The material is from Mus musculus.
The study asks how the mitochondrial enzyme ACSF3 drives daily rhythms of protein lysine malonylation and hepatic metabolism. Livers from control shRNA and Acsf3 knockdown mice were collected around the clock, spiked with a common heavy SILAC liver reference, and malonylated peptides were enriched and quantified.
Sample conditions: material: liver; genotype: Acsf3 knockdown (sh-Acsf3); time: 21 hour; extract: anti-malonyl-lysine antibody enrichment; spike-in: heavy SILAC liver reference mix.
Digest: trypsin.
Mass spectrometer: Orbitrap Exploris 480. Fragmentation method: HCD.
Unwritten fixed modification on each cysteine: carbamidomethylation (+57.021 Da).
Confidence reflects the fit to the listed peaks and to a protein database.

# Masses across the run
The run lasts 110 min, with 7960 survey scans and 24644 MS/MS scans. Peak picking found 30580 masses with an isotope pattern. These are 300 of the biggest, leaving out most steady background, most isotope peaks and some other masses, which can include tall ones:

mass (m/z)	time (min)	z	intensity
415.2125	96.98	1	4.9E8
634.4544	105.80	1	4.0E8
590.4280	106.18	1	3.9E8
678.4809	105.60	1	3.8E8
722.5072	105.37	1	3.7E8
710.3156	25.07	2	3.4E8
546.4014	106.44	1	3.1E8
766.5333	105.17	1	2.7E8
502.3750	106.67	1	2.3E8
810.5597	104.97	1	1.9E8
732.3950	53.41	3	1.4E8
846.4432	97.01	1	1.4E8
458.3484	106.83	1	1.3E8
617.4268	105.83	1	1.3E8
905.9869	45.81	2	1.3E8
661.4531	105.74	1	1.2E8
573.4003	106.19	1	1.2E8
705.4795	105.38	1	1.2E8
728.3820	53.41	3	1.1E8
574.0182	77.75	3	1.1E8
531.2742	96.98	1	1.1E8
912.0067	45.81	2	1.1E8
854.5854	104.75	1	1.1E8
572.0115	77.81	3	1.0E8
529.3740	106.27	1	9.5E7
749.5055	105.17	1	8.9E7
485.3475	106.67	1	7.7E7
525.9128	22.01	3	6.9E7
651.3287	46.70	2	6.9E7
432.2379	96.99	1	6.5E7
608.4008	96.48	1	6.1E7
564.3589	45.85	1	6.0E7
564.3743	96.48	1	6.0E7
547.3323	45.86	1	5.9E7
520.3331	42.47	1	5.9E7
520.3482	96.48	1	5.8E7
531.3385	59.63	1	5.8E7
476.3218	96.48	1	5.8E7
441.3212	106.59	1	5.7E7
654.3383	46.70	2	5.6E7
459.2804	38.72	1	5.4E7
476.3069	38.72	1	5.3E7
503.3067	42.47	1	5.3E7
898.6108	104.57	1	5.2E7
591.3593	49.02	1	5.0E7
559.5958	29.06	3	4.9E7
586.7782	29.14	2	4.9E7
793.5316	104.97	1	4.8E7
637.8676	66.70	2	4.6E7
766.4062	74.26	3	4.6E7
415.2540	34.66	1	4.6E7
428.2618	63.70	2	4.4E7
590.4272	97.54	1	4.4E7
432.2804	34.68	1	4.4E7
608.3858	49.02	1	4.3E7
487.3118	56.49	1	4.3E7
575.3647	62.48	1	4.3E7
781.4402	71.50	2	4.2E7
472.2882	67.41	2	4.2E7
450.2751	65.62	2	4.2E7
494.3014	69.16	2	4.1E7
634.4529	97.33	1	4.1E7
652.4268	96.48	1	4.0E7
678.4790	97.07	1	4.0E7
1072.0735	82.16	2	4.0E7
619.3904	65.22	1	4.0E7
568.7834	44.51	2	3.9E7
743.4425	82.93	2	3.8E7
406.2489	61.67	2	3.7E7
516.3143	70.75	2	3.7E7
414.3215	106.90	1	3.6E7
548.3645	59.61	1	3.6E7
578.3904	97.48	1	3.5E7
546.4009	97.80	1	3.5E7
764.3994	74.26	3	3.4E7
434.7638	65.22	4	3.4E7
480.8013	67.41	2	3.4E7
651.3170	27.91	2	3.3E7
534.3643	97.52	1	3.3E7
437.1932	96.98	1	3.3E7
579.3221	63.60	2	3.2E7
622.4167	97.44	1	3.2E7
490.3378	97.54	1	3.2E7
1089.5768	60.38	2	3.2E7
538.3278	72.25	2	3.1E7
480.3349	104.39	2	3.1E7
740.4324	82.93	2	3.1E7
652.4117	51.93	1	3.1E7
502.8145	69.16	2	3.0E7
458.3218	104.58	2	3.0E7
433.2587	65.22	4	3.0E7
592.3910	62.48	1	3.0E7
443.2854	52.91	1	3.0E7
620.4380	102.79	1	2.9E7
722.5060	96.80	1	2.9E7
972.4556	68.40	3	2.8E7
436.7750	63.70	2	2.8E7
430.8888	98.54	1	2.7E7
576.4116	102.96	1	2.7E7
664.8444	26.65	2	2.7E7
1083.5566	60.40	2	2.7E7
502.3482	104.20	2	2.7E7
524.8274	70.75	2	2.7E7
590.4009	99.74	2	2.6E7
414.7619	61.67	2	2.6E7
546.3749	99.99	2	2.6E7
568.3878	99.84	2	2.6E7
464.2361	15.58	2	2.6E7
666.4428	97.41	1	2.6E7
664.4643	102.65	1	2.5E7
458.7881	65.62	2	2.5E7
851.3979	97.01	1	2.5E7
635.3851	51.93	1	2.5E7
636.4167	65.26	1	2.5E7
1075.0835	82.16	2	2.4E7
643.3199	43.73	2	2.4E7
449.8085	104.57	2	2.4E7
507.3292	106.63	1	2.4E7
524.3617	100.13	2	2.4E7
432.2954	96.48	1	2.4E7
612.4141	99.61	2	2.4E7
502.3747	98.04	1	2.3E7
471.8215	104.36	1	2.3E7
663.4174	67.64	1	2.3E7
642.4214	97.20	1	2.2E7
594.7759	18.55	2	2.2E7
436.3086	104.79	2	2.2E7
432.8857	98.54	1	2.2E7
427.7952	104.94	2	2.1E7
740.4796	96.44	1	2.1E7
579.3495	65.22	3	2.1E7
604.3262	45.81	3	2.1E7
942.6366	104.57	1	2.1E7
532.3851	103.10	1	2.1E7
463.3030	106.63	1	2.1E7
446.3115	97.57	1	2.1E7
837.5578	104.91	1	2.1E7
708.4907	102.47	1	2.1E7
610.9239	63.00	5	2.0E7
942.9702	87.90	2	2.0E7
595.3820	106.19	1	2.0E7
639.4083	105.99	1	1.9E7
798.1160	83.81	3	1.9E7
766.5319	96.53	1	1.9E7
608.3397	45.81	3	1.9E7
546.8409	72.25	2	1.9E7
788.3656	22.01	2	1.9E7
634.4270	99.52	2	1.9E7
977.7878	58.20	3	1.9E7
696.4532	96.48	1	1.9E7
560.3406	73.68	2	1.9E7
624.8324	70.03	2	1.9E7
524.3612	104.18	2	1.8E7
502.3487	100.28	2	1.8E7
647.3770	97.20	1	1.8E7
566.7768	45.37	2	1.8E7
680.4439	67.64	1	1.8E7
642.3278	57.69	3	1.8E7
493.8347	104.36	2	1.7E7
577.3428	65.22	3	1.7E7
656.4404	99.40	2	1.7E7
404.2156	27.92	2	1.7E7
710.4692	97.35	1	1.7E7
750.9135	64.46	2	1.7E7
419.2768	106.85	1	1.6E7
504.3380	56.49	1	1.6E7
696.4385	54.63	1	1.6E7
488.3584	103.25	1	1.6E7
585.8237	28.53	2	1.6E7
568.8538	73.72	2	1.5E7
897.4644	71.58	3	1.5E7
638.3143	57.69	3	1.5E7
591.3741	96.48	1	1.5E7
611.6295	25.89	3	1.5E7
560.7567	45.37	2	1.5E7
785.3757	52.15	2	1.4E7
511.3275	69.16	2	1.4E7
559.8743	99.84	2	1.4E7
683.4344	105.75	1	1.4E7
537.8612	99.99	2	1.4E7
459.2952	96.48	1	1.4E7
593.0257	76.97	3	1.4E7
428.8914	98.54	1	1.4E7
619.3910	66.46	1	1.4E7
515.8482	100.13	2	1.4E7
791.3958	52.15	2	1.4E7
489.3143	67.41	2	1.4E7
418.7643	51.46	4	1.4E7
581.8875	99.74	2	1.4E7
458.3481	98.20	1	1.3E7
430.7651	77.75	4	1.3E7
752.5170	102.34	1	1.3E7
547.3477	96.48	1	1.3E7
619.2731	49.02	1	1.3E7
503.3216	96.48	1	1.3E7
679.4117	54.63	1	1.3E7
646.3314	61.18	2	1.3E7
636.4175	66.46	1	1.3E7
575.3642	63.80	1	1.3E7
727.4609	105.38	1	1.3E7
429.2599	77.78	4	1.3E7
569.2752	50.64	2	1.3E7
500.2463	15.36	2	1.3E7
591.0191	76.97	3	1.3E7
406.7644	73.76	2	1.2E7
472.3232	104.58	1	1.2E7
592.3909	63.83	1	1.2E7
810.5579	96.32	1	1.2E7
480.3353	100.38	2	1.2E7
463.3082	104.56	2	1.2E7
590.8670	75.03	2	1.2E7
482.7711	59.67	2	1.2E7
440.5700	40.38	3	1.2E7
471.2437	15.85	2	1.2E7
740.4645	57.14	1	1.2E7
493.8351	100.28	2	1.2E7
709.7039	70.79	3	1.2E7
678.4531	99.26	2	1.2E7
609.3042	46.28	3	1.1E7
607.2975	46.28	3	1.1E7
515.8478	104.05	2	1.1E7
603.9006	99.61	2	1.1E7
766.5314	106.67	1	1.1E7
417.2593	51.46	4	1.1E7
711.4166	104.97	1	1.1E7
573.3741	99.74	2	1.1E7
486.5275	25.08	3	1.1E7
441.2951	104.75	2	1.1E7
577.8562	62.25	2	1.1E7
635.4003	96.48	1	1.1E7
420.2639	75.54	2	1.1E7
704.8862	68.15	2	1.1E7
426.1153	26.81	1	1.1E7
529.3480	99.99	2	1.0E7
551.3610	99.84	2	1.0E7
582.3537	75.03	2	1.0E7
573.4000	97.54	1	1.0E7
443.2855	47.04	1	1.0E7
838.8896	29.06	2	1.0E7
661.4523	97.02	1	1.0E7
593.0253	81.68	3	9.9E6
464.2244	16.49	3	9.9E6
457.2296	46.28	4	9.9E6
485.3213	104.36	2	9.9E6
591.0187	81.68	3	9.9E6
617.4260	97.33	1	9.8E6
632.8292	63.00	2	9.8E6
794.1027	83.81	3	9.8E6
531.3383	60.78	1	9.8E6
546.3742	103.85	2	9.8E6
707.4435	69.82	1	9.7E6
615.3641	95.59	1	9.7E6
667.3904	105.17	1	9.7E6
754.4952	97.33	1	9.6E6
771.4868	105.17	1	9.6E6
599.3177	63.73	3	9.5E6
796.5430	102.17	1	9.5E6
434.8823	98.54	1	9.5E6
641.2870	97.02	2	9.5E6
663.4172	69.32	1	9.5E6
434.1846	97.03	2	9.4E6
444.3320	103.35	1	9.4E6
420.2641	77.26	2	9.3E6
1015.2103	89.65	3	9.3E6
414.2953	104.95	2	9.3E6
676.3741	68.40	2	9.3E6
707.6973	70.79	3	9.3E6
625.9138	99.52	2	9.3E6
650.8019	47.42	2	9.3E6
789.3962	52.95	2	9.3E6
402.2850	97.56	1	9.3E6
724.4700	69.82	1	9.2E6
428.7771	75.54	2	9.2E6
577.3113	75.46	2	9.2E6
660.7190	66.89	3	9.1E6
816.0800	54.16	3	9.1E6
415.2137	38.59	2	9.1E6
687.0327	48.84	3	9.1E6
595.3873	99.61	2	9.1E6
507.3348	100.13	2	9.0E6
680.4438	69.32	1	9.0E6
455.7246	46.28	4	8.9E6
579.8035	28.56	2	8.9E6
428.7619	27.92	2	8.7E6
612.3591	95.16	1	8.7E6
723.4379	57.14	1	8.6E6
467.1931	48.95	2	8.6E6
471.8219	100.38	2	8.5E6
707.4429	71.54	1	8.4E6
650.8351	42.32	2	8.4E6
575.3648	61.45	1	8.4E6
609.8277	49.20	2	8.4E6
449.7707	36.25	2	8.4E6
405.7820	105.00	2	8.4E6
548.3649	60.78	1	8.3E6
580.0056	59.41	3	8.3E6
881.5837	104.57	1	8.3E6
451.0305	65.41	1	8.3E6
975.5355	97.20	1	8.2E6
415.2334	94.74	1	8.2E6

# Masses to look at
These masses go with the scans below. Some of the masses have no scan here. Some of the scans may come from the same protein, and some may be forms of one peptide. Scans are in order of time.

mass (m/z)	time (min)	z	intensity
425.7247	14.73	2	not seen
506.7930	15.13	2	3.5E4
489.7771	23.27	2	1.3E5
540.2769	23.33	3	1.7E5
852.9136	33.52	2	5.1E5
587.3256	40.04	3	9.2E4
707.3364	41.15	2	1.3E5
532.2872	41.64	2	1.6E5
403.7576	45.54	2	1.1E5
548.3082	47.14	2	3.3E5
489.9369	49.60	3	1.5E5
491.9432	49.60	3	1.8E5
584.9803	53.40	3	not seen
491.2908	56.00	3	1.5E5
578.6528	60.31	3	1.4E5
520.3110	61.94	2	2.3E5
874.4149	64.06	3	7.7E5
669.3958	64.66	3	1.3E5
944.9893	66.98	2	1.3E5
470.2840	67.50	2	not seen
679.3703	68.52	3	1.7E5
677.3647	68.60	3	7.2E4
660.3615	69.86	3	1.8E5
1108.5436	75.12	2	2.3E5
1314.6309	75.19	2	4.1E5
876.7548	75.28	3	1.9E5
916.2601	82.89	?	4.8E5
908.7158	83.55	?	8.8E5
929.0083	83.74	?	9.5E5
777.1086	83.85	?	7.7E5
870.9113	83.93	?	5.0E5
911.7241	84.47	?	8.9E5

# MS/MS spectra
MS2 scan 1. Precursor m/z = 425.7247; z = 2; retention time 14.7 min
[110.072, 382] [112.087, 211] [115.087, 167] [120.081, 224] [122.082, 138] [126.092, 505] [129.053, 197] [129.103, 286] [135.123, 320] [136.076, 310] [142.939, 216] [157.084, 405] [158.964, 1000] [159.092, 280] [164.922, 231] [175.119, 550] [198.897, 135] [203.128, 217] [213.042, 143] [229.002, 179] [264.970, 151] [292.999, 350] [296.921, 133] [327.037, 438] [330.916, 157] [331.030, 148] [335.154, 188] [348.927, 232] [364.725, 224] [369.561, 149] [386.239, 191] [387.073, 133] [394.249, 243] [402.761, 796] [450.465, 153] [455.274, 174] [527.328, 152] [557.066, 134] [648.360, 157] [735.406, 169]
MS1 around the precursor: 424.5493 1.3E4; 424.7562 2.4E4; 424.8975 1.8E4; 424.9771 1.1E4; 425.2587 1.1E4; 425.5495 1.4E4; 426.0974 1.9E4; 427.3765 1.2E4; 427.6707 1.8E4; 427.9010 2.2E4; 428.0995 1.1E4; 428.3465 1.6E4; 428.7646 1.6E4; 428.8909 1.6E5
Peptide: no peptide assigned

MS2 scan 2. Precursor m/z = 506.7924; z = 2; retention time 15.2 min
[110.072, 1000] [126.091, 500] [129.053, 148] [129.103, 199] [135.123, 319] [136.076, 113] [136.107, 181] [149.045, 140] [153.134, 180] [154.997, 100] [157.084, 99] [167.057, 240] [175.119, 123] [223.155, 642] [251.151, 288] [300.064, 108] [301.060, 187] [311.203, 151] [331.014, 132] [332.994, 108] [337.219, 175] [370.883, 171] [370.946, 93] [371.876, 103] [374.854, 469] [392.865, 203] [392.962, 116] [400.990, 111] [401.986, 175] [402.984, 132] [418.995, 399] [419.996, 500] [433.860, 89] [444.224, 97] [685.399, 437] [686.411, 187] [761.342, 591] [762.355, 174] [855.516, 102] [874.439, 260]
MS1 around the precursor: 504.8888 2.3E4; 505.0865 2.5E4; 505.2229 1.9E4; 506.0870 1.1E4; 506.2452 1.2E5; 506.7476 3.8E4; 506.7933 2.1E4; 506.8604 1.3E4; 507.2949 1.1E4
Peptide: unidentified

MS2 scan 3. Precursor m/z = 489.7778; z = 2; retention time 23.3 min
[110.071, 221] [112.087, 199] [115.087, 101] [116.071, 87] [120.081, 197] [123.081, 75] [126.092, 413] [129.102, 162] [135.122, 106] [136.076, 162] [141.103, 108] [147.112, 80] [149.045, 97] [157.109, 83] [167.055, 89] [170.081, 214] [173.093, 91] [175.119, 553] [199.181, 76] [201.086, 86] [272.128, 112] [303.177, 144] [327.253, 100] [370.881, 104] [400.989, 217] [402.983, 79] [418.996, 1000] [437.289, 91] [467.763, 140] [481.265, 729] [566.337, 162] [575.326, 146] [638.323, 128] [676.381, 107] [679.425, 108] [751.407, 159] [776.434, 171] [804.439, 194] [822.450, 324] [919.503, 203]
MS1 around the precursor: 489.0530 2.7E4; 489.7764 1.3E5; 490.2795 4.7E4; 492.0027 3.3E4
Peptide: RAIFSTQR (confident, 99%)
Source protein: Glycogen [starch] synthase, liver (Gys2, Q8VCB3)
Ions assigned:
112.09  immonium R-NH3
120.08  immonium F
157.11  y1-H2O
175.12  y1
303.18  y2
481.27  parent-NH3++
575.33  b5
638.32  y5
676.38  b6
751.41  y6
804.44  b7
822.45  y7

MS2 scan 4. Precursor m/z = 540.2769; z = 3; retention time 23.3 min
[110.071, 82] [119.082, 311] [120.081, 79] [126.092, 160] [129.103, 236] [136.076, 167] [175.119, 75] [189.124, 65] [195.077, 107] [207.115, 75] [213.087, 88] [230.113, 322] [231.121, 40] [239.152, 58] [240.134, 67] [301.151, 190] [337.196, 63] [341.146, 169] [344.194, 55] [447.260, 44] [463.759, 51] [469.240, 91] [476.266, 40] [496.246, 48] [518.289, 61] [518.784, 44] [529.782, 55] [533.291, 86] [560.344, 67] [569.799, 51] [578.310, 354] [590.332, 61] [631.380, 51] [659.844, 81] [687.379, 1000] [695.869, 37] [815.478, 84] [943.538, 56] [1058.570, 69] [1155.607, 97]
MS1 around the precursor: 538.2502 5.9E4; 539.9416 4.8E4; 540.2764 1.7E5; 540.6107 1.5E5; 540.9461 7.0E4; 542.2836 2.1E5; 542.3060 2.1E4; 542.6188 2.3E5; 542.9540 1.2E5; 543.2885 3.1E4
Peptide: TQAYPDQKPGTSGLR (confident, 99%)
Source protein: Phosphoglucomutase-1 (Pgm1, Q9D0F9)
Ions assigned:
136.08  immonium Y
175.12  y1
213.09  b2-NH3
230.11  b2
301.15  b3
341.15  internal PDQ
344.19  y7++
463.76  y9-NH3++
469.24  internal PDQK
529.78  y10++
569.80  y11-NH3++
578.31  y11++
590.33  y6
659.84  y12++
687.38  y7
815.48  y8
943.54  y9
1058.57  y10
1155.61  y11

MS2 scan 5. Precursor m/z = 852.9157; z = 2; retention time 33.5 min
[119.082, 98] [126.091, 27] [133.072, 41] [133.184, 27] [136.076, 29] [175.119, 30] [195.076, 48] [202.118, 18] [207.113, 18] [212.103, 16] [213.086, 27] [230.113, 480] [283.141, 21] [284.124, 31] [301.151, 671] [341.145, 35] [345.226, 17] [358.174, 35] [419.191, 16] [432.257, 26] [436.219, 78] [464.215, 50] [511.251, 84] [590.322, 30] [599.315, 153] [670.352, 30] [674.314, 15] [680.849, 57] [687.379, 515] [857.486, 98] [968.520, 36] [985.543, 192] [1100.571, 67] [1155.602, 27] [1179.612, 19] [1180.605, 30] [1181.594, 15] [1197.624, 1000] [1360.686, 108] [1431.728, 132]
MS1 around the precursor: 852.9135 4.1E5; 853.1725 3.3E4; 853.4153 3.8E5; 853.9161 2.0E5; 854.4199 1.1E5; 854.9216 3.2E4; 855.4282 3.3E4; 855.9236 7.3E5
Relative to scan 4, the neutral mass is about 86.01 Da heavier. Recurring here: that scan's b2, b3, y1, y6 and y7.
Peptide: TQAYPDQK[Malonyl]PGTSGLR (confident, 99%)
Source protein: Phosphoglucomutase-1 (Pgm1, Q9D0F9)
Ions assigned:
136.08  immonium Y
175.12  y1
202.12  a2
212.10  b2-H2O
213.09  b2-NH3
230.11  b2
283.14  b3-H2O
284.12  b3-NH3
301.15  b3
341.15  internal PDQ
345.23  y3
432.26  y4
436.22  a4
464.22  b4
590.32  y6
670.35  y7-NH3
687.38  y7

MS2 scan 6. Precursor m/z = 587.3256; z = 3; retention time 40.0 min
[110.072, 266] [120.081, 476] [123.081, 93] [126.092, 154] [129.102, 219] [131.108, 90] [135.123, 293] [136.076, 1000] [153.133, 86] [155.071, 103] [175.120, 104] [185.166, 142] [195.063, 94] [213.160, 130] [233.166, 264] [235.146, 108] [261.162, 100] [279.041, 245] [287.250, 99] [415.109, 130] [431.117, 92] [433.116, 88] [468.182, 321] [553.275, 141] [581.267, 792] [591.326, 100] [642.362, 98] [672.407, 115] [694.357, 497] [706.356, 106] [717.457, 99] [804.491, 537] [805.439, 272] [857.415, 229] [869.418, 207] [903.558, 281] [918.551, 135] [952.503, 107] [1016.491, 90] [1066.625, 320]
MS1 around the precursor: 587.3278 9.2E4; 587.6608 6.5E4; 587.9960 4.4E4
Peptide: HSENILYVSSETIK[Label:13C(6)]K[Label:13C(6)] (confident, 99%)
Source protein: Glycine N-acyltransferase (Glyat, Q91XE0)
Ions assigned:
110.07  immonium H
135.12  y1-H2O
136.08  immonium Y
153.13  y1
287.25  y2
468.18  b4
553.28  a5
581.27  b5
694.36  b6
717.46  y6
804.49  y7
857.42  b7
903.56  y8
1066.63  y9

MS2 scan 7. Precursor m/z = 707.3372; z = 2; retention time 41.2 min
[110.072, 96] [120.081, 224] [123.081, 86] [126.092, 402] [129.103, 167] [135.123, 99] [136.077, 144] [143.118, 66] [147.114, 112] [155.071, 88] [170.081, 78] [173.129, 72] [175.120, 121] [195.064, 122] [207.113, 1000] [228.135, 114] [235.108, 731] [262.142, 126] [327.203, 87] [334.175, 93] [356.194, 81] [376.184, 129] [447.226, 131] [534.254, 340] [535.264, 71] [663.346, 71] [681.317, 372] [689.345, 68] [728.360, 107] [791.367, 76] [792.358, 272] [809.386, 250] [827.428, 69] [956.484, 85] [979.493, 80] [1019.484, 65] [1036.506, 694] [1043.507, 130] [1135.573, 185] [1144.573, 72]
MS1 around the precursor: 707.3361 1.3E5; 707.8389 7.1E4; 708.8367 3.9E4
Peptide: SFVGK[Malonyl]QFSANDK (confident, 99%)
Source protein: Phosphoglucomutase-1 (Pgm1, Q9D0F9)
Ions assigned:
120.08  immonium F
129.10  y1-H2O
147.11  y1
207.11  a2
235.11  b2
262.14  y2
334.18  b3
376.18  y3
447.23  y4
534.25  y5
681.32  y6
791.37  y7-H2O
792.36  y7-NH3
809.39  y7

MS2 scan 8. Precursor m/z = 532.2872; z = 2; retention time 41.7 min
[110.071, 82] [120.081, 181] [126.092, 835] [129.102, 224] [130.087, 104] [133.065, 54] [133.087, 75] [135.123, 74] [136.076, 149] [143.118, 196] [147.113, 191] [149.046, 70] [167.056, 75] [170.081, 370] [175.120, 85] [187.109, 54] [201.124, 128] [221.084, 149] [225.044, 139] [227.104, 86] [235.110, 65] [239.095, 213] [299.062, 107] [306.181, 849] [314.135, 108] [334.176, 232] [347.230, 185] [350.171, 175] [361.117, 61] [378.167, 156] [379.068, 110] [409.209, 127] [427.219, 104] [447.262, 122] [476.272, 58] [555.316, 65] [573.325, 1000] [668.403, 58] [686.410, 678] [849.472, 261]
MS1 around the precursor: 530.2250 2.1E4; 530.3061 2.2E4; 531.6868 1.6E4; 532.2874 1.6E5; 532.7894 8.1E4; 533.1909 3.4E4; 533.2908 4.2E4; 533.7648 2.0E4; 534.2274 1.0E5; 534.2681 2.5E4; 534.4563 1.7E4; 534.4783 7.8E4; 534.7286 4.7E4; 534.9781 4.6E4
Peptide: K[Malonyl]YLPESLK (confident, 99%)
Source protein: Glycine N-acyltransferase (Glyat, Q91XE0) (or a close relative)
Ions assigned:
129.10  y1-H2O
130.09  y1-NH3
136.08  immonium Y
147.11  y1
187.11  a1
314.14  internal PES
347.23  y3
350.17  a2
378.17  b2
427.22  internal LPES
476.27  y4
555.32  y5-H2O
573.33  y5
668.40  y6-H2O
686.41  y6
849.47  y7

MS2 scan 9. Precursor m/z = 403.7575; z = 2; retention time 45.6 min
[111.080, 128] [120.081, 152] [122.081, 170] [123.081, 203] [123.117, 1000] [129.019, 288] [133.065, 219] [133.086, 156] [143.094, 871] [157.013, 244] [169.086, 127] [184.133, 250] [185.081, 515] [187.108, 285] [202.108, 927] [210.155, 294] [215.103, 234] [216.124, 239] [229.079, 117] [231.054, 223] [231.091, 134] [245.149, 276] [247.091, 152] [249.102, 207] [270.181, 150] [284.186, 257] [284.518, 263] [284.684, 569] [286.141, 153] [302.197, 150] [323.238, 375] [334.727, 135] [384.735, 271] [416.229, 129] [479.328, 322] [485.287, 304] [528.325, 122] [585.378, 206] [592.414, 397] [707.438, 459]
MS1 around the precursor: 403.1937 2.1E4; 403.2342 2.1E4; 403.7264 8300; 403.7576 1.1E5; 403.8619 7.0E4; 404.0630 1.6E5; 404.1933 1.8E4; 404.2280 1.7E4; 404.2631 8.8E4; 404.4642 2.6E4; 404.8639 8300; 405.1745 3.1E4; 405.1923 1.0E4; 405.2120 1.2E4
Peptide: VDLGVLGK[Label:13C(6)] (confident, 99%)
Source protein: Phosphoglucomutase-1 (Pgm1, Q9D0F9)
Ions assigned:
187.11  a2
210.16  y2
215.10  b2
270.18  internal LGV
286.14  internal DLG
323.24  y3
479.33  y5
592.41  y6
707.44  y7

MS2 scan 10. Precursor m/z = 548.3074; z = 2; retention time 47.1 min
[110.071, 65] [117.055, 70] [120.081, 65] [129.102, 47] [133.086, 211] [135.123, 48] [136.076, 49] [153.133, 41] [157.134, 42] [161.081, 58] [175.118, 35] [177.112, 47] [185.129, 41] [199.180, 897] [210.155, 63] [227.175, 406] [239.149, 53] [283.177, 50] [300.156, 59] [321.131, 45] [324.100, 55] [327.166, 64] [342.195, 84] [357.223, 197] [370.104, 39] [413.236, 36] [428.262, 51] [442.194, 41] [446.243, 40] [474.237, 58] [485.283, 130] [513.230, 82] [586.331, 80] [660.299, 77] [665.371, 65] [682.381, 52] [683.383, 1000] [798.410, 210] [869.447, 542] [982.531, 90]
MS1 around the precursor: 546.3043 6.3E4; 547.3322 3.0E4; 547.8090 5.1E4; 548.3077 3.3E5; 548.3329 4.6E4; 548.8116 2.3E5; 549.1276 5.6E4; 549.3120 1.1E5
Peptide: LLADPTGAFGK[Label:13C(6)] (fairly confident, 90%)
Source protein: Peroxiredoxin-5, mitochondrial (Prdx5, P99029)
Ions assigned:
120.08  immonium F
135.12  y1-H2O
153.13  y1
157.13  internal LA-CO
185.13  internal LA
199.18  a2
210.16  y2
227.18  b2
300.16  internal LAD
327.17  internal PTGA
342.20  y7++
357.22  y3
413.24  b4
428.26  y4
474.24  internal PTGAF
485.28  y5
586.33  y6
665.37  y7-H2O
683.38  y7
798.41  y8
869.45  y9
982.53  y10

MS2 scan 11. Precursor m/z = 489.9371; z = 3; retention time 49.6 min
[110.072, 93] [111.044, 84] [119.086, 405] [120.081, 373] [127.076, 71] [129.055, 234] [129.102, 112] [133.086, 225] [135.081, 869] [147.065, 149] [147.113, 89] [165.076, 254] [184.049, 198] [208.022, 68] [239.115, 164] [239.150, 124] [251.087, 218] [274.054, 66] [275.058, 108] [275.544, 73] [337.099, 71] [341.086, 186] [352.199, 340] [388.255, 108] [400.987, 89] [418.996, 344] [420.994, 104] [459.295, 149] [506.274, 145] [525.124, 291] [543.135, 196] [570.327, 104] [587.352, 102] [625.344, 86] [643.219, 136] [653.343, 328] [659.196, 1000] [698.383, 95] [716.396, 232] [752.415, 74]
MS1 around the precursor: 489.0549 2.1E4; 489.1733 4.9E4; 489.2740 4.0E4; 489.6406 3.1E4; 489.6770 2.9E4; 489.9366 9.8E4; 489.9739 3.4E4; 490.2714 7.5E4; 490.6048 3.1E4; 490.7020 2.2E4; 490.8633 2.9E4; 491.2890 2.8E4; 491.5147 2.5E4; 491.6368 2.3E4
Peptide: THLPGFVEQAGALK (confident, 99%)
Source protein: Peroxiredoxin-5, mitochondrial (Prdx5, P99029)
Ions assigned:
110.07  immonium H
120.08  immonium F
129.10  y1-H2O
147.11  y1
239.12  b2
352.20  b3
388.26  y4
459.30  y5
506.27  b5
570.33  y6-NH3
587.35  y6
625.34  a6
653.34  b6
698.38  y7-H2O
716.40  y7
752.42  b7

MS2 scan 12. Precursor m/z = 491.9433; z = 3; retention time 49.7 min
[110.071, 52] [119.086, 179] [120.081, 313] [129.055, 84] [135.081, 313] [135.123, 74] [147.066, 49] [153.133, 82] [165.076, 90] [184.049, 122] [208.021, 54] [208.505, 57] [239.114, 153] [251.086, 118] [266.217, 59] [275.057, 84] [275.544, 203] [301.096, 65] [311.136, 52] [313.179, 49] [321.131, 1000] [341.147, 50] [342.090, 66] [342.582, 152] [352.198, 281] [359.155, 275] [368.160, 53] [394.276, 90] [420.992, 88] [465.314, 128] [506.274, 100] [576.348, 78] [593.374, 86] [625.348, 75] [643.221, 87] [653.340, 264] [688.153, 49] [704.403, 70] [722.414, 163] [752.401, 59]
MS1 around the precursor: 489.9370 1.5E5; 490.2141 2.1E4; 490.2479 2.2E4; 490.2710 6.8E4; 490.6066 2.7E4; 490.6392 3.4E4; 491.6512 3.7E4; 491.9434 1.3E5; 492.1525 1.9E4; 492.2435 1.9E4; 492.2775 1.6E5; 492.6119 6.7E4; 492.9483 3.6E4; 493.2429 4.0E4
Compared with scan 11, the neutral mass is about 6.02 Da heavier. Recurring here: that scan's b2, b3, b5 and b6. Moved by the same mass: scan 11's y1 to 153.13, y4 to 394.28, y5 to 465.31, y6 to 593.37, y7 to 722.41.
Peptide: THLPGFVEQAGALK[Label:13C(6)] (confident, 99%)
Source protein: Peroxiredoxin-5, mitochondrial (Prdx5, P99029)
Ions assigned:
110.07  immonium H
120.08  immonium F
135.12  y1-H2O
153.13  y1
239.11  b2
266.22  y2
352.20  b3
394.28  y4
465.31  y5
506.27  b5
576.35  y6-NH3
593.37  y6
625.35  a6
653.34  b6
704.40  y7-H2O
722.41  y7

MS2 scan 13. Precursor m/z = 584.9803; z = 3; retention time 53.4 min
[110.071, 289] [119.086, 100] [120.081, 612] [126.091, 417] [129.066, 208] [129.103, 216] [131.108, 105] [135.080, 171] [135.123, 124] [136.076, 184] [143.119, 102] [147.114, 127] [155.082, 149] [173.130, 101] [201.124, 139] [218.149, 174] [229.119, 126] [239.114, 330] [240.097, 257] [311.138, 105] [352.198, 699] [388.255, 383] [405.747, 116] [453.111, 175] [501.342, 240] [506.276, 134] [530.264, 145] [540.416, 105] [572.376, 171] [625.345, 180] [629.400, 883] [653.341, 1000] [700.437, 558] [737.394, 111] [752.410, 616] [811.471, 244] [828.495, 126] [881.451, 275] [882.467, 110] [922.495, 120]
Against scan 11, this peptide measures about 285.13 Da heavier. Shared peaks include scan 11's b2, b3, b5, b6, b7 and y1.
Peptide: THLPGFVEQAGALK[Malonyl]AK (confident, 99%)
Source protein: Peroxiredoxin-5, mitochondrial (Prdx5, P99029)
Ions assigned:
110.07  immonium H
120.08  immonium F
129.07  internal AG
129.10  y1-H2O
147.11  y1
155.08  internal PG
201.12  y2-NH3
218.15  y2
229.12  internal VE
239.11  b2
352.20  b3
506.28  b5
530.26  internal PGFVE
625.35  a6
653.34  b6
752.41  b7
881.45  b8

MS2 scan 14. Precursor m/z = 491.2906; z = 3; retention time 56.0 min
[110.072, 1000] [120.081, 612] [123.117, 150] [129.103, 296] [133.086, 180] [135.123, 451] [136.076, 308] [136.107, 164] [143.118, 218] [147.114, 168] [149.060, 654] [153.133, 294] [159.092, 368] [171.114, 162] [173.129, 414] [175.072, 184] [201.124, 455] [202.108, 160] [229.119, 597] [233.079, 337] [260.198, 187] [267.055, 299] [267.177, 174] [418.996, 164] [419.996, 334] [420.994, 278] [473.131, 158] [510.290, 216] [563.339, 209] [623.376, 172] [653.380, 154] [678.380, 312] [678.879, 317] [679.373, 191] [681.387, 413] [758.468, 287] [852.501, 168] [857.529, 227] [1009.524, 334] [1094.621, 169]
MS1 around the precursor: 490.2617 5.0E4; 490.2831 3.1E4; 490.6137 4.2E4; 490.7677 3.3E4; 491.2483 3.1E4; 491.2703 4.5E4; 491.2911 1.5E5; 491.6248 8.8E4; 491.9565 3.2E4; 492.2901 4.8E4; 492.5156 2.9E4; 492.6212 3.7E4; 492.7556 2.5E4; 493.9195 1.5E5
Peptide: LSSLDVVHAALVNK[Label:13C(6)] (leaning, 80%)
Source protein: Glycine N-acyltransferase (Glyat, Q91XE0), if the peptide is right
Ions assigned:
110.07  immonium H
135.12  y1-H2O
136.11  y1-NH3
153.13  y1
173.13  a2
201.12  b2
267.18  y2
758.47  y7
857.53  y8

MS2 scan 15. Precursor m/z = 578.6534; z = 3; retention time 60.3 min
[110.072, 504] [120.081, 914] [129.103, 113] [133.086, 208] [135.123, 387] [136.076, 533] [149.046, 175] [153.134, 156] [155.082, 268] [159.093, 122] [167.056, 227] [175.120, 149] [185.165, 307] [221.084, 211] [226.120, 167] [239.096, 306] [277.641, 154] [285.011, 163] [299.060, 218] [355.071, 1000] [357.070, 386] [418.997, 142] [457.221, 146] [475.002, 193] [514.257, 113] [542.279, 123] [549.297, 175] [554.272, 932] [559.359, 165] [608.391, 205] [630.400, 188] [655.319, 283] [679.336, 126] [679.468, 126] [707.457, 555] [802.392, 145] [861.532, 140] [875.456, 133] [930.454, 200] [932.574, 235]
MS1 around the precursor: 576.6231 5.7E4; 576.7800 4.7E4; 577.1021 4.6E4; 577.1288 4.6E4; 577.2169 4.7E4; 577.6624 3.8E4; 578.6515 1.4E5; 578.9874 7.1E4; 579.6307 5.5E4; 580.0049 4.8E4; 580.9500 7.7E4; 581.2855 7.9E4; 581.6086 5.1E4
Peptide: K[Label:13C(6)]GVLFGVPGAFTPGCSK[Label:13C(6)] (confident, 99%)
Source protein: Peroxiredoxin-5, mitochondrial (Prdx5, P99029)
Ions assigned:
120.08  immonium F
135.12  y1-H2O
153.13  y1
175.12  b2-NH3
226.12  internal PGA
277.64  y5++
457.22  y4
514.26  y10++
554.27  y5
608.39  b6
655.32  y6
679.47  a7
707.46  b7
802.39  y7
861.53  b9
930.45  y9
932.57  b10

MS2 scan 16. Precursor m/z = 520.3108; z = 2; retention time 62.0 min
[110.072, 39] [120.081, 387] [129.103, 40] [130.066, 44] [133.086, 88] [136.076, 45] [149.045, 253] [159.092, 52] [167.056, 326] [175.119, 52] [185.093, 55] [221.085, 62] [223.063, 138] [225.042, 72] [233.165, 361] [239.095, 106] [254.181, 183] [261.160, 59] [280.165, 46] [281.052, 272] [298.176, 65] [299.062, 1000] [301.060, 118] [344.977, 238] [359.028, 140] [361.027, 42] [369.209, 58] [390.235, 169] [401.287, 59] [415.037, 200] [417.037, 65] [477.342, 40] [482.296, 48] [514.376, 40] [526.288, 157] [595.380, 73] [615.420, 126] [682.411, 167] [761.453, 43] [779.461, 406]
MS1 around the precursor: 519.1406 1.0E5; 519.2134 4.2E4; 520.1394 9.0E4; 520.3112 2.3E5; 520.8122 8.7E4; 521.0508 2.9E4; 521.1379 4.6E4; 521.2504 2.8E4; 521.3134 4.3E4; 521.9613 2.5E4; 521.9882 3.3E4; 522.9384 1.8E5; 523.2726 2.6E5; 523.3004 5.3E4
Peptide: LFPSLLDTK[Label:13C(6)] (confident, 99%)
Source protein: Glycine N-acyltransferase (Glyat, Q91XE0)
Ions assigned:
120.08  immonium F
233.17  a2
254.18  y2
261.16  b2
280.17  internal PSL-H2O
298.18  internal PSL
369.21  y3
390.24  y7++
482.30  y4
526.29  internal PSLLD
595.38  y5
682.41  y6
761.45  y7-H2O
779.46  y7

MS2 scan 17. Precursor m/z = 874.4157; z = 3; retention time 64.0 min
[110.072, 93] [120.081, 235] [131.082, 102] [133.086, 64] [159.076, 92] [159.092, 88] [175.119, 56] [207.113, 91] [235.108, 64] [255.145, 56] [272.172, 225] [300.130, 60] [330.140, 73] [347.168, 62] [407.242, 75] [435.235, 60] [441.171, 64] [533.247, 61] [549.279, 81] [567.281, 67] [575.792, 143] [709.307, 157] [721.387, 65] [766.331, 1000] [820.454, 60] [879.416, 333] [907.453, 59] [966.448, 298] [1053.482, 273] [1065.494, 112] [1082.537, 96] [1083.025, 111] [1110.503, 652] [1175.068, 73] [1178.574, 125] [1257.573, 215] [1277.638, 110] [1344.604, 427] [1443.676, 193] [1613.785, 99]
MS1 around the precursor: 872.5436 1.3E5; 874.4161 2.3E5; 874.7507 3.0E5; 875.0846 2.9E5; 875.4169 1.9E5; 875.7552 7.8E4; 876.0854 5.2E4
Peptide: ASNGQWQVHGIVSFGSSLGCNYPR (confident, 99%)
Source protein: Chymotrypsin-like elastase family member 2A (Cela2a, P05208)
Ions assigned:
110.07  immonium H
120.08  immonium F
131.08  a2
159.08  b2
159.09  immonium W
175.12  y1
207.11  internal SF-CO
235.11  internal SF
255.15  y2-NH3
272.17  y2
300.13  internal NGQ
330.14  b4
407.24  internal VHGI
435.24  y3
441.17  b5-NH3
533.25  b10++
549.28  y4
709.31  y5
766.33  y6
879.42  y7
966.45  y8
1053.48  y9
1065.49  b10
1082.54  y19++
1110.50  y10
1175.07  y21++
1178.57  b11
1257.57  y11
1277.64  b12
1344.60  y12
1443.68  y13
1613.79  y15

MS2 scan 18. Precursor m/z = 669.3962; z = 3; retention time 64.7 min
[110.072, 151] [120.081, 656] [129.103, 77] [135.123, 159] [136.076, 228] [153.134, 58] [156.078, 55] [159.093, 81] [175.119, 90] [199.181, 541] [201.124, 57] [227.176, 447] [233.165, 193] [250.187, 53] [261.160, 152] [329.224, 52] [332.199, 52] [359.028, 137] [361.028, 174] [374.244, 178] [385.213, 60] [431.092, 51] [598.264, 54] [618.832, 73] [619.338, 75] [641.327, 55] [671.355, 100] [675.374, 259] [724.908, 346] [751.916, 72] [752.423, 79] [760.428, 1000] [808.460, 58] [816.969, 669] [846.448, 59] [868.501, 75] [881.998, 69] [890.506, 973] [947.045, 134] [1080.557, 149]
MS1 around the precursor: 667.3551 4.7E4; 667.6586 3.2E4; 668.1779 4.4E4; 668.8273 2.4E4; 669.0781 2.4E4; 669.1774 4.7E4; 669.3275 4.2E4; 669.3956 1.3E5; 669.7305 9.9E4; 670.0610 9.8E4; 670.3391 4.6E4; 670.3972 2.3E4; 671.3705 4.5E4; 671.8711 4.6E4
Peptide: LLFLAVLRPHTGNAVTAGR (confident, 99%)
Source protein: Glycosyltransferase 1 domain-containing protein 1 (Glt1d1, A4FUP9)
Ions assigned:
110.07  immonium H
120.08  immonium F
175.12  y1
199.18  a2
201.12  internal VT
227.18  b2
233.17  internal LF-CO
261.16  internal LF
332.20  internal FLA
374.24  b3
618.83  y12++
619.34  y12++ iso1
675.37  y13++
724.91  y14++
751.92  y15-NH3++
752.42  y15-NH3++ iso1
760.43  y15++
808.46  y16-NH3++
816.97  y16++
846.45  y9
882.00  y17-NH3++
890.51  y17++
947.05  y18++
1080.56  y11

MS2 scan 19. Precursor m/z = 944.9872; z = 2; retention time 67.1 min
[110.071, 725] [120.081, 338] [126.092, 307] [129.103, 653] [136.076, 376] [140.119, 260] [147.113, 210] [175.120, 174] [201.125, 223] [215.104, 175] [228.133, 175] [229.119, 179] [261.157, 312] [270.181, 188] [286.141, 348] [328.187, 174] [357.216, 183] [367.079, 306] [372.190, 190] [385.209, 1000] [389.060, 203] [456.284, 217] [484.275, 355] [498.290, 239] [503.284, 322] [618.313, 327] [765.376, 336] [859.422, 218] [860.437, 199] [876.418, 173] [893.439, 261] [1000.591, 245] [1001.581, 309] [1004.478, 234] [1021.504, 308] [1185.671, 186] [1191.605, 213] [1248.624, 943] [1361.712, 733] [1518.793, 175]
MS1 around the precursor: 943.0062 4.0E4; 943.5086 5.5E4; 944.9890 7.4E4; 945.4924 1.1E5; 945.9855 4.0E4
Peptide: VDLGVLGK[Malonyl]QQFDLENK (confident, 99%)
Source protein: Phosphoglucomutase-1 (Pgm1, Q9D0F9)
Ions assigned:
120.08  immonium F
129.10  y1-H2O
147.11  y1
215.10  b2
261.16  y2
270.18  internal LGV
286.14  internal DLG
328.19  b3
357.22  a4
372.19  y3-H2O
385.21  b4
456.28  a5
484.28  b5
503.28  y4
618.31  y5
765.38  y6
876.42  y7-NH3
893.44  y7
1004.48  y8-NH3
1021.50  y8

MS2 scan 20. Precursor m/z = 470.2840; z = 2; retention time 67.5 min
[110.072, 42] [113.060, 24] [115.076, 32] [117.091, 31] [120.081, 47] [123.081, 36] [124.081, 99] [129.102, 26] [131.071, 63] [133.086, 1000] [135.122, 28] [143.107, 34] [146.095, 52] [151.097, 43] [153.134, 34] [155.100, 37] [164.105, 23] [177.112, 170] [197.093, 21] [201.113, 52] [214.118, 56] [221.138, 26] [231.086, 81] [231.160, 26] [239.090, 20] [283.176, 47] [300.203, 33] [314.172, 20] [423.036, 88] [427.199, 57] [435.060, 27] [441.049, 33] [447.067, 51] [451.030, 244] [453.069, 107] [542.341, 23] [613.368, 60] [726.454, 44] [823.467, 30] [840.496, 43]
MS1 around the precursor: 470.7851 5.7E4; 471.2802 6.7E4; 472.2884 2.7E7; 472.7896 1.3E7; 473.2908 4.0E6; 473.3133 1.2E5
Peptide: VNLAELFK[Label:13C(6)] (fairly confident, 90%)
Source protein: Peroxiredoxin-5, mitochondrial (Prdx5, P99029)
Ions assigned:
120.08  immonium F
135.12  y1-H2O
153.13  y1
197.09  b2-NH3
214.12  b2
283.18  y2-NH3
300.20  y2
613.37  y5
726.45  y6
823.47  y7-NH3
840.50  y7

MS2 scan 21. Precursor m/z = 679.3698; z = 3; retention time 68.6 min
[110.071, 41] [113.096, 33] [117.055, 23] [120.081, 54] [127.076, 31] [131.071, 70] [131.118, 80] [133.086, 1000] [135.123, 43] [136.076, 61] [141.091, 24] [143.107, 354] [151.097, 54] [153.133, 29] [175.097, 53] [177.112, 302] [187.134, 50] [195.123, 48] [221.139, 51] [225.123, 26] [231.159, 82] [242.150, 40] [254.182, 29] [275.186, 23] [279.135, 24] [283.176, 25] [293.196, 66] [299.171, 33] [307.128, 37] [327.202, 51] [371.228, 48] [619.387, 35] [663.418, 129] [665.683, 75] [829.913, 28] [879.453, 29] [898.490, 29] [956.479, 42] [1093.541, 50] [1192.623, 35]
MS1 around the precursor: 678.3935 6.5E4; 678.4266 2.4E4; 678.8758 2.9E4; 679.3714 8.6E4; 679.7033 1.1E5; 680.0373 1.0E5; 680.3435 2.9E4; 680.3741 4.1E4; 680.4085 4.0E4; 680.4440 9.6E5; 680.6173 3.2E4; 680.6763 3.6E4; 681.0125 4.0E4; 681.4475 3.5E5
Peptide: LQGLVSFVVHSQDQIMTK[Label:13C(6)] (fairly confident, 90%)
Source protein: Glycine N-acyltransferase (Glyat, Q91XE0)
Ions assigned:
110.07  immonium H
120.08  immonium F
135.12  y1-H2O
153.13  y1
225.12  b2-NH3
242.15  b2
254.18  y2
299.17  b3
956.48  y8
1093.54  y9

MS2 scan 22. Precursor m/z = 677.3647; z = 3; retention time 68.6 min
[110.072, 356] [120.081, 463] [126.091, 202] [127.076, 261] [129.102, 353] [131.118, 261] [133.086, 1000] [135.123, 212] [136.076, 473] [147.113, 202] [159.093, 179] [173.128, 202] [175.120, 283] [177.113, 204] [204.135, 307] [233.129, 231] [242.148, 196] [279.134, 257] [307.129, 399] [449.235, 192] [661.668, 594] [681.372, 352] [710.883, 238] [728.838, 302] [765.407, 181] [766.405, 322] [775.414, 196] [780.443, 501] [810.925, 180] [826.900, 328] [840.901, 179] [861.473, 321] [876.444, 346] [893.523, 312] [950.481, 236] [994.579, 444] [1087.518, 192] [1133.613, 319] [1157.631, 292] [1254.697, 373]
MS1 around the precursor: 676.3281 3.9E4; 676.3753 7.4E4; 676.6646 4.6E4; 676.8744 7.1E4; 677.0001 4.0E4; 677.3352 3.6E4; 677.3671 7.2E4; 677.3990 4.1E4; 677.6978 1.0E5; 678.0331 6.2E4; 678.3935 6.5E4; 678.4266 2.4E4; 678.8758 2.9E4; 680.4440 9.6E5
Relative to scan 21, the neutral mass is about 6.02 Da lighter. The peaks in common include scan 21's b2. Shifted by that mass: scan 21's y1 to 147.11, y9 to 1087.52.
Peptide: LQGLVSFVVHSQDQIMTK (tentative, 60%)
Source protein: Glycine N-acyltransferase (Glyat, Q91XE0), if the peptide is right
Ions assigned:
110.07  immonium H
120.08  immonium F
129.10  y1-H2O
147.11  y1
242.15  b2
950.48  y17-NH3++
1087.52  y9
Probable second peptide in the scan: PPYTIVYFPVR (2+), giving y1 175.12, y5 681.37, y6 780.44, y7 893.52, y9 1157.63

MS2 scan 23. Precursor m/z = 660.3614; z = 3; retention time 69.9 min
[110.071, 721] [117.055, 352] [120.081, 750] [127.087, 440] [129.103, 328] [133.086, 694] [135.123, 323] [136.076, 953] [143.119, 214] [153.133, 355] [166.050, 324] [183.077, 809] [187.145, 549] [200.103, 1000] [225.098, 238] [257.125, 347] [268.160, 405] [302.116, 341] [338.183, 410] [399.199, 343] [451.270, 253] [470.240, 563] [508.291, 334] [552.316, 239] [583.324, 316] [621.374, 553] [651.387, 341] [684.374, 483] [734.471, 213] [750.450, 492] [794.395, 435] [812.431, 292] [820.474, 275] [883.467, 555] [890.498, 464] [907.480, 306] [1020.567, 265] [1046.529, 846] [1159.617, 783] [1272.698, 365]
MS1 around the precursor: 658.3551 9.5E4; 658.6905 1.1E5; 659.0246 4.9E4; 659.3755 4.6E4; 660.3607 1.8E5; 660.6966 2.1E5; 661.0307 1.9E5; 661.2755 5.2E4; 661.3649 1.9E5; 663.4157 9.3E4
Peptide: AQGLISHIIYAQTLAMDK[Label:13C(6)] (confident, 99%)
Source protein: Glycine N-acyltransferase-like protein (Gm4952, Q5FW57)
Ions assigned:
110.07  immonium H
135.12  y1-H2O
136.08  immonium Y
153.13  y1
183.08  b2-NH3
200.10  b2
225.10  internal SH
257.13  b3
268.16  y2
338.18  internal ISH
399.20  y3
451.27  internal LISH
470.24  y4
552.32  b6-H2O
583.32  y5
684.37  y6
812.43  y7
820.47  b8
883.47  y8
890.50  y16++
1046.53  y9
1159.62  y10
1272.70  y11

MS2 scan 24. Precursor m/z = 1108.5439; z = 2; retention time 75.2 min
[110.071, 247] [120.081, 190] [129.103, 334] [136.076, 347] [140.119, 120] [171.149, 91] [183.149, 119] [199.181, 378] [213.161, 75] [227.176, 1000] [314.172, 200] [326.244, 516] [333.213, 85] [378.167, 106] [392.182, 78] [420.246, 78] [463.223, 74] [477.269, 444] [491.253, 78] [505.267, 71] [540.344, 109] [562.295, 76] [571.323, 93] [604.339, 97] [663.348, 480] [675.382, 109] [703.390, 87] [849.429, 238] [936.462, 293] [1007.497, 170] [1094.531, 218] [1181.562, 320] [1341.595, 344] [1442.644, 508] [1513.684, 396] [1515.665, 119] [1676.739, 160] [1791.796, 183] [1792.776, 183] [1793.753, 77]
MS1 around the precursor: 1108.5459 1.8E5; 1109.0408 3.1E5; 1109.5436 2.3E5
Peptide: LLVVDYATCSSASWWGSSVK (confident, 99%)
Source protein: Chymotrypsin-like elastase family member 2A (Cela2a, P05208)
Ions assigned:
129.10  y1-H2O
136.08  immonium Y
199.18  a2
213.16  internal LV
227.18  b2
314.17  internal VVD
326.24  b3
333.21  y3
378.17  internal VDY
420.25  y4
477.27  y5
540.34  b5
663.35  y6
849.43  y7
936.46  y8
1007.50  y9
1094.53  y10
1181.56  y11
1341.60  y12
1442.64  y13
1513.68  y14
1676.74  y15

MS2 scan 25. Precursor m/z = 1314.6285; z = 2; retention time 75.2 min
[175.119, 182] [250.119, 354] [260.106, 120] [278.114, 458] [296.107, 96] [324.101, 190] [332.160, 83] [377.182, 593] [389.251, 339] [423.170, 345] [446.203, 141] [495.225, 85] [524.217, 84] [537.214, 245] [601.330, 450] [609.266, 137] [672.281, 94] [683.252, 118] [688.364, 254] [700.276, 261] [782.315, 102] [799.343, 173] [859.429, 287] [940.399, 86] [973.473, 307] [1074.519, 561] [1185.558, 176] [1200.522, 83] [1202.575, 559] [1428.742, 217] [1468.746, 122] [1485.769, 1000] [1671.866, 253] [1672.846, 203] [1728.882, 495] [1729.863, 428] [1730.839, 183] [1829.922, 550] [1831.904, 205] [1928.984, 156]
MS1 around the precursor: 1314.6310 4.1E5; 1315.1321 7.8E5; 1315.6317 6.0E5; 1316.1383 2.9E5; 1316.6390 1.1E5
Peptide: NYVCYVTGWGLLQTNGNSPDTLR (confident, 99%)
Source protein: Chymotrypsin-like elastase family member 2A (Cela2a, P05208)
Ions assigned:
175.12  y1
250.12  a2
260.11  b2-H2O
278.11  b2
296.11  internal CY-CO
324.10  internal CY
377.18  b3
389.25  y3
423.17  internal YVC
524.22  internal CYVT
537.21  b4
601.33  y5
672.28  a5
683.25  b5-NH3
688.36  y6
700.28  b5
782.32  b6-NH3
799.34  b6
859.43  y8
973.47  y9
1074.52  y10
1185.56  y11-NH3
1200.52  b10
1202.58  y11
1428.74  y13
1468.75  y14-NH3
1485.77  y14
1728.88  y16
1829.92  y17
1928.98  y18

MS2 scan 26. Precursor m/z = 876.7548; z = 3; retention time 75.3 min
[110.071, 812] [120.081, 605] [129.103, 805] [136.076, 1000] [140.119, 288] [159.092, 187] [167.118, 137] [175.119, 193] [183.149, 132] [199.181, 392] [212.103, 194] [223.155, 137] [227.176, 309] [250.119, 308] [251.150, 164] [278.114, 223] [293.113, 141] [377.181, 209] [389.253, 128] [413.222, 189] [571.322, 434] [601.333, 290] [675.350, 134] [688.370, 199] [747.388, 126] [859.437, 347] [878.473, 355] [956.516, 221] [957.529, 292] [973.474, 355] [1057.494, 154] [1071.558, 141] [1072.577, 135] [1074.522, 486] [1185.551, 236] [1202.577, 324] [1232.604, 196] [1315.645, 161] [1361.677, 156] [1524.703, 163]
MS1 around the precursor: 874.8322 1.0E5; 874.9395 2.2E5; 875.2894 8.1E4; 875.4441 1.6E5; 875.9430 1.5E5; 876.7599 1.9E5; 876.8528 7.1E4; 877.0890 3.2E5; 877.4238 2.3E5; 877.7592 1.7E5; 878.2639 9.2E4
The same neutral mass as scan 25, at another charge and at about the same time. The peaks in common include scan 25's y1, y3, y5, y6, y8, y9, y10 and y11.
Peptide: NYVCYVTGWGLLQTNGNSPDTLR (confident, 99%)
Source protein: Chymotrypsin-like elastase family member 2A (Cela2a, P05208)
Ions assigned:
136.08  immonium Y
159.09  immonium W
175.12  y1
199.18  internal LL-CO
227.18  internal LL
250.12  a2
278.11  b2
377.18  b3
389.25  y3
601.33  y5
688.37  y6
859.44  y8
973.47  y9
1057.49  y10-NH3
1074.52  y10
1185.55  y11-NH3
1202.58  y11
1315.65  y12

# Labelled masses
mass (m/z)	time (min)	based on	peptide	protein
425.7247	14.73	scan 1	no label	-
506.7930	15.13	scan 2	no label	-
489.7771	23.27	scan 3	RAIFSTQR	Gys2
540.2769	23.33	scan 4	TQAYPDQKPGTSGLR	Pgm1
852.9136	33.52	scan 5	TQAYPDQK[Malonyl]PGTSGLR	Pgm1
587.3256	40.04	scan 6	HSENILYVSSETIK[Label:13C(6)]K[Label:13C(6)]	Glyat
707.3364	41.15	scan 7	SFVGK[Malonyl]QFSANDK	Pgm1
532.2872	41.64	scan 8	K[Malonyl]YLPESLK	Glyat (or a close relative)
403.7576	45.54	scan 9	VDLGVLGK[Label:13C(6)]	Pgm1
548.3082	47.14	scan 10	LLADPTGAFGK[Label:13C(6)]	Prdx5
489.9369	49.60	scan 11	THLPGFVEQAGALK	Prdx5
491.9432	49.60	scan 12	THLPGFVEQAGALK[Label:13C(6)]	Prdx5
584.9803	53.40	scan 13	THLPGFVEQAGALK[Malonyl]AK	Prdx5
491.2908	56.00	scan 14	LSSLDVVHAALVNK[Label:13C(6)] (uncertain)	Glyat, if the peptide is right
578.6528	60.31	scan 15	K[Label:13C(6)]GVLFGVPGAFTPGCSK[Label:13C(6)]	Prdx5
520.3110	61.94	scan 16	LFPSLLDTK[Label:13C(6)]	Glyat
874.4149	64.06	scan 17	ASNGQWQVHGIVSFGSSLGCNYPR	Cela2a
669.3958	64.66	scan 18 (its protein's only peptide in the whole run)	LLFLAVLRPHTGNAVTAGR	Glt1d1 (rests on one peptide)
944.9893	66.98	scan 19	VDLGVLGK[Malonyl]QQFDLENK	Pgm1
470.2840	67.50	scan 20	VNLAELFK[Label:13C(6)]	Prdx5
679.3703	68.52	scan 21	LQGLVSFVVHSQDQIMTK[Label:13C(6)]	Glyat
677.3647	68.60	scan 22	LQGLVSFVVHSQDQIMTK (uncertain)	Glyat, if the peptide is right
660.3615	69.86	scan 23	AQGLISHIIYAQTLAMDK[Label:13C(6)]	Gm4952
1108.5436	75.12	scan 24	LLVVDYATCSSASWWGSSVK	Cela2a
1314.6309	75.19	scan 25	NYVCYVTGWGLLQTNGNSPDTLR	Cela2a
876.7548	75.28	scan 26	NYVCYVTGWGLLQTNGNSPDTLR	Cela2a
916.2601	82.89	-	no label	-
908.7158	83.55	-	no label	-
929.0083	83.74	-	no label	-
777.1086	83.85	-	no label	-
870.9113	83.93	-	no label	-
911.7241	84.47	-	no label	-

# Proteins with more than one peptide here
- Scans 4, 5, 7, 9 and 19: 4 peptides of Phosphoglucomutase-1 (Pgm1, Q9D0F9). These scans cover residues 9-23, 165-180 and 453-464 of its 562 residues.
- Scans 6, 8, 16 and 21: 4 peptides of Glycine N-acyltransferase (Glyat, Q91XE0). These scans cover residues 20-27, 128-151 and 239-256 of its 296 residues. 1 of the peptides could also come from a close relative. Scans 14 and 22 may belong here too.
- Scans 10, 11, 12, 13, 15 and 20: 5 peptides of Peroxiredoxin-5, mitochondrial (Prdx5, P99029). These scans cover residues 72-79, 82-114 and 145-155 of its 210 residues.
- Scans 17, 24, 25 and 26: 3 peptides of Chymotrypsin-like elastase family member 2A (Cela2a, P05208). These scans cover residues 154-176, 180-199 and 226-249 of its 271 residues.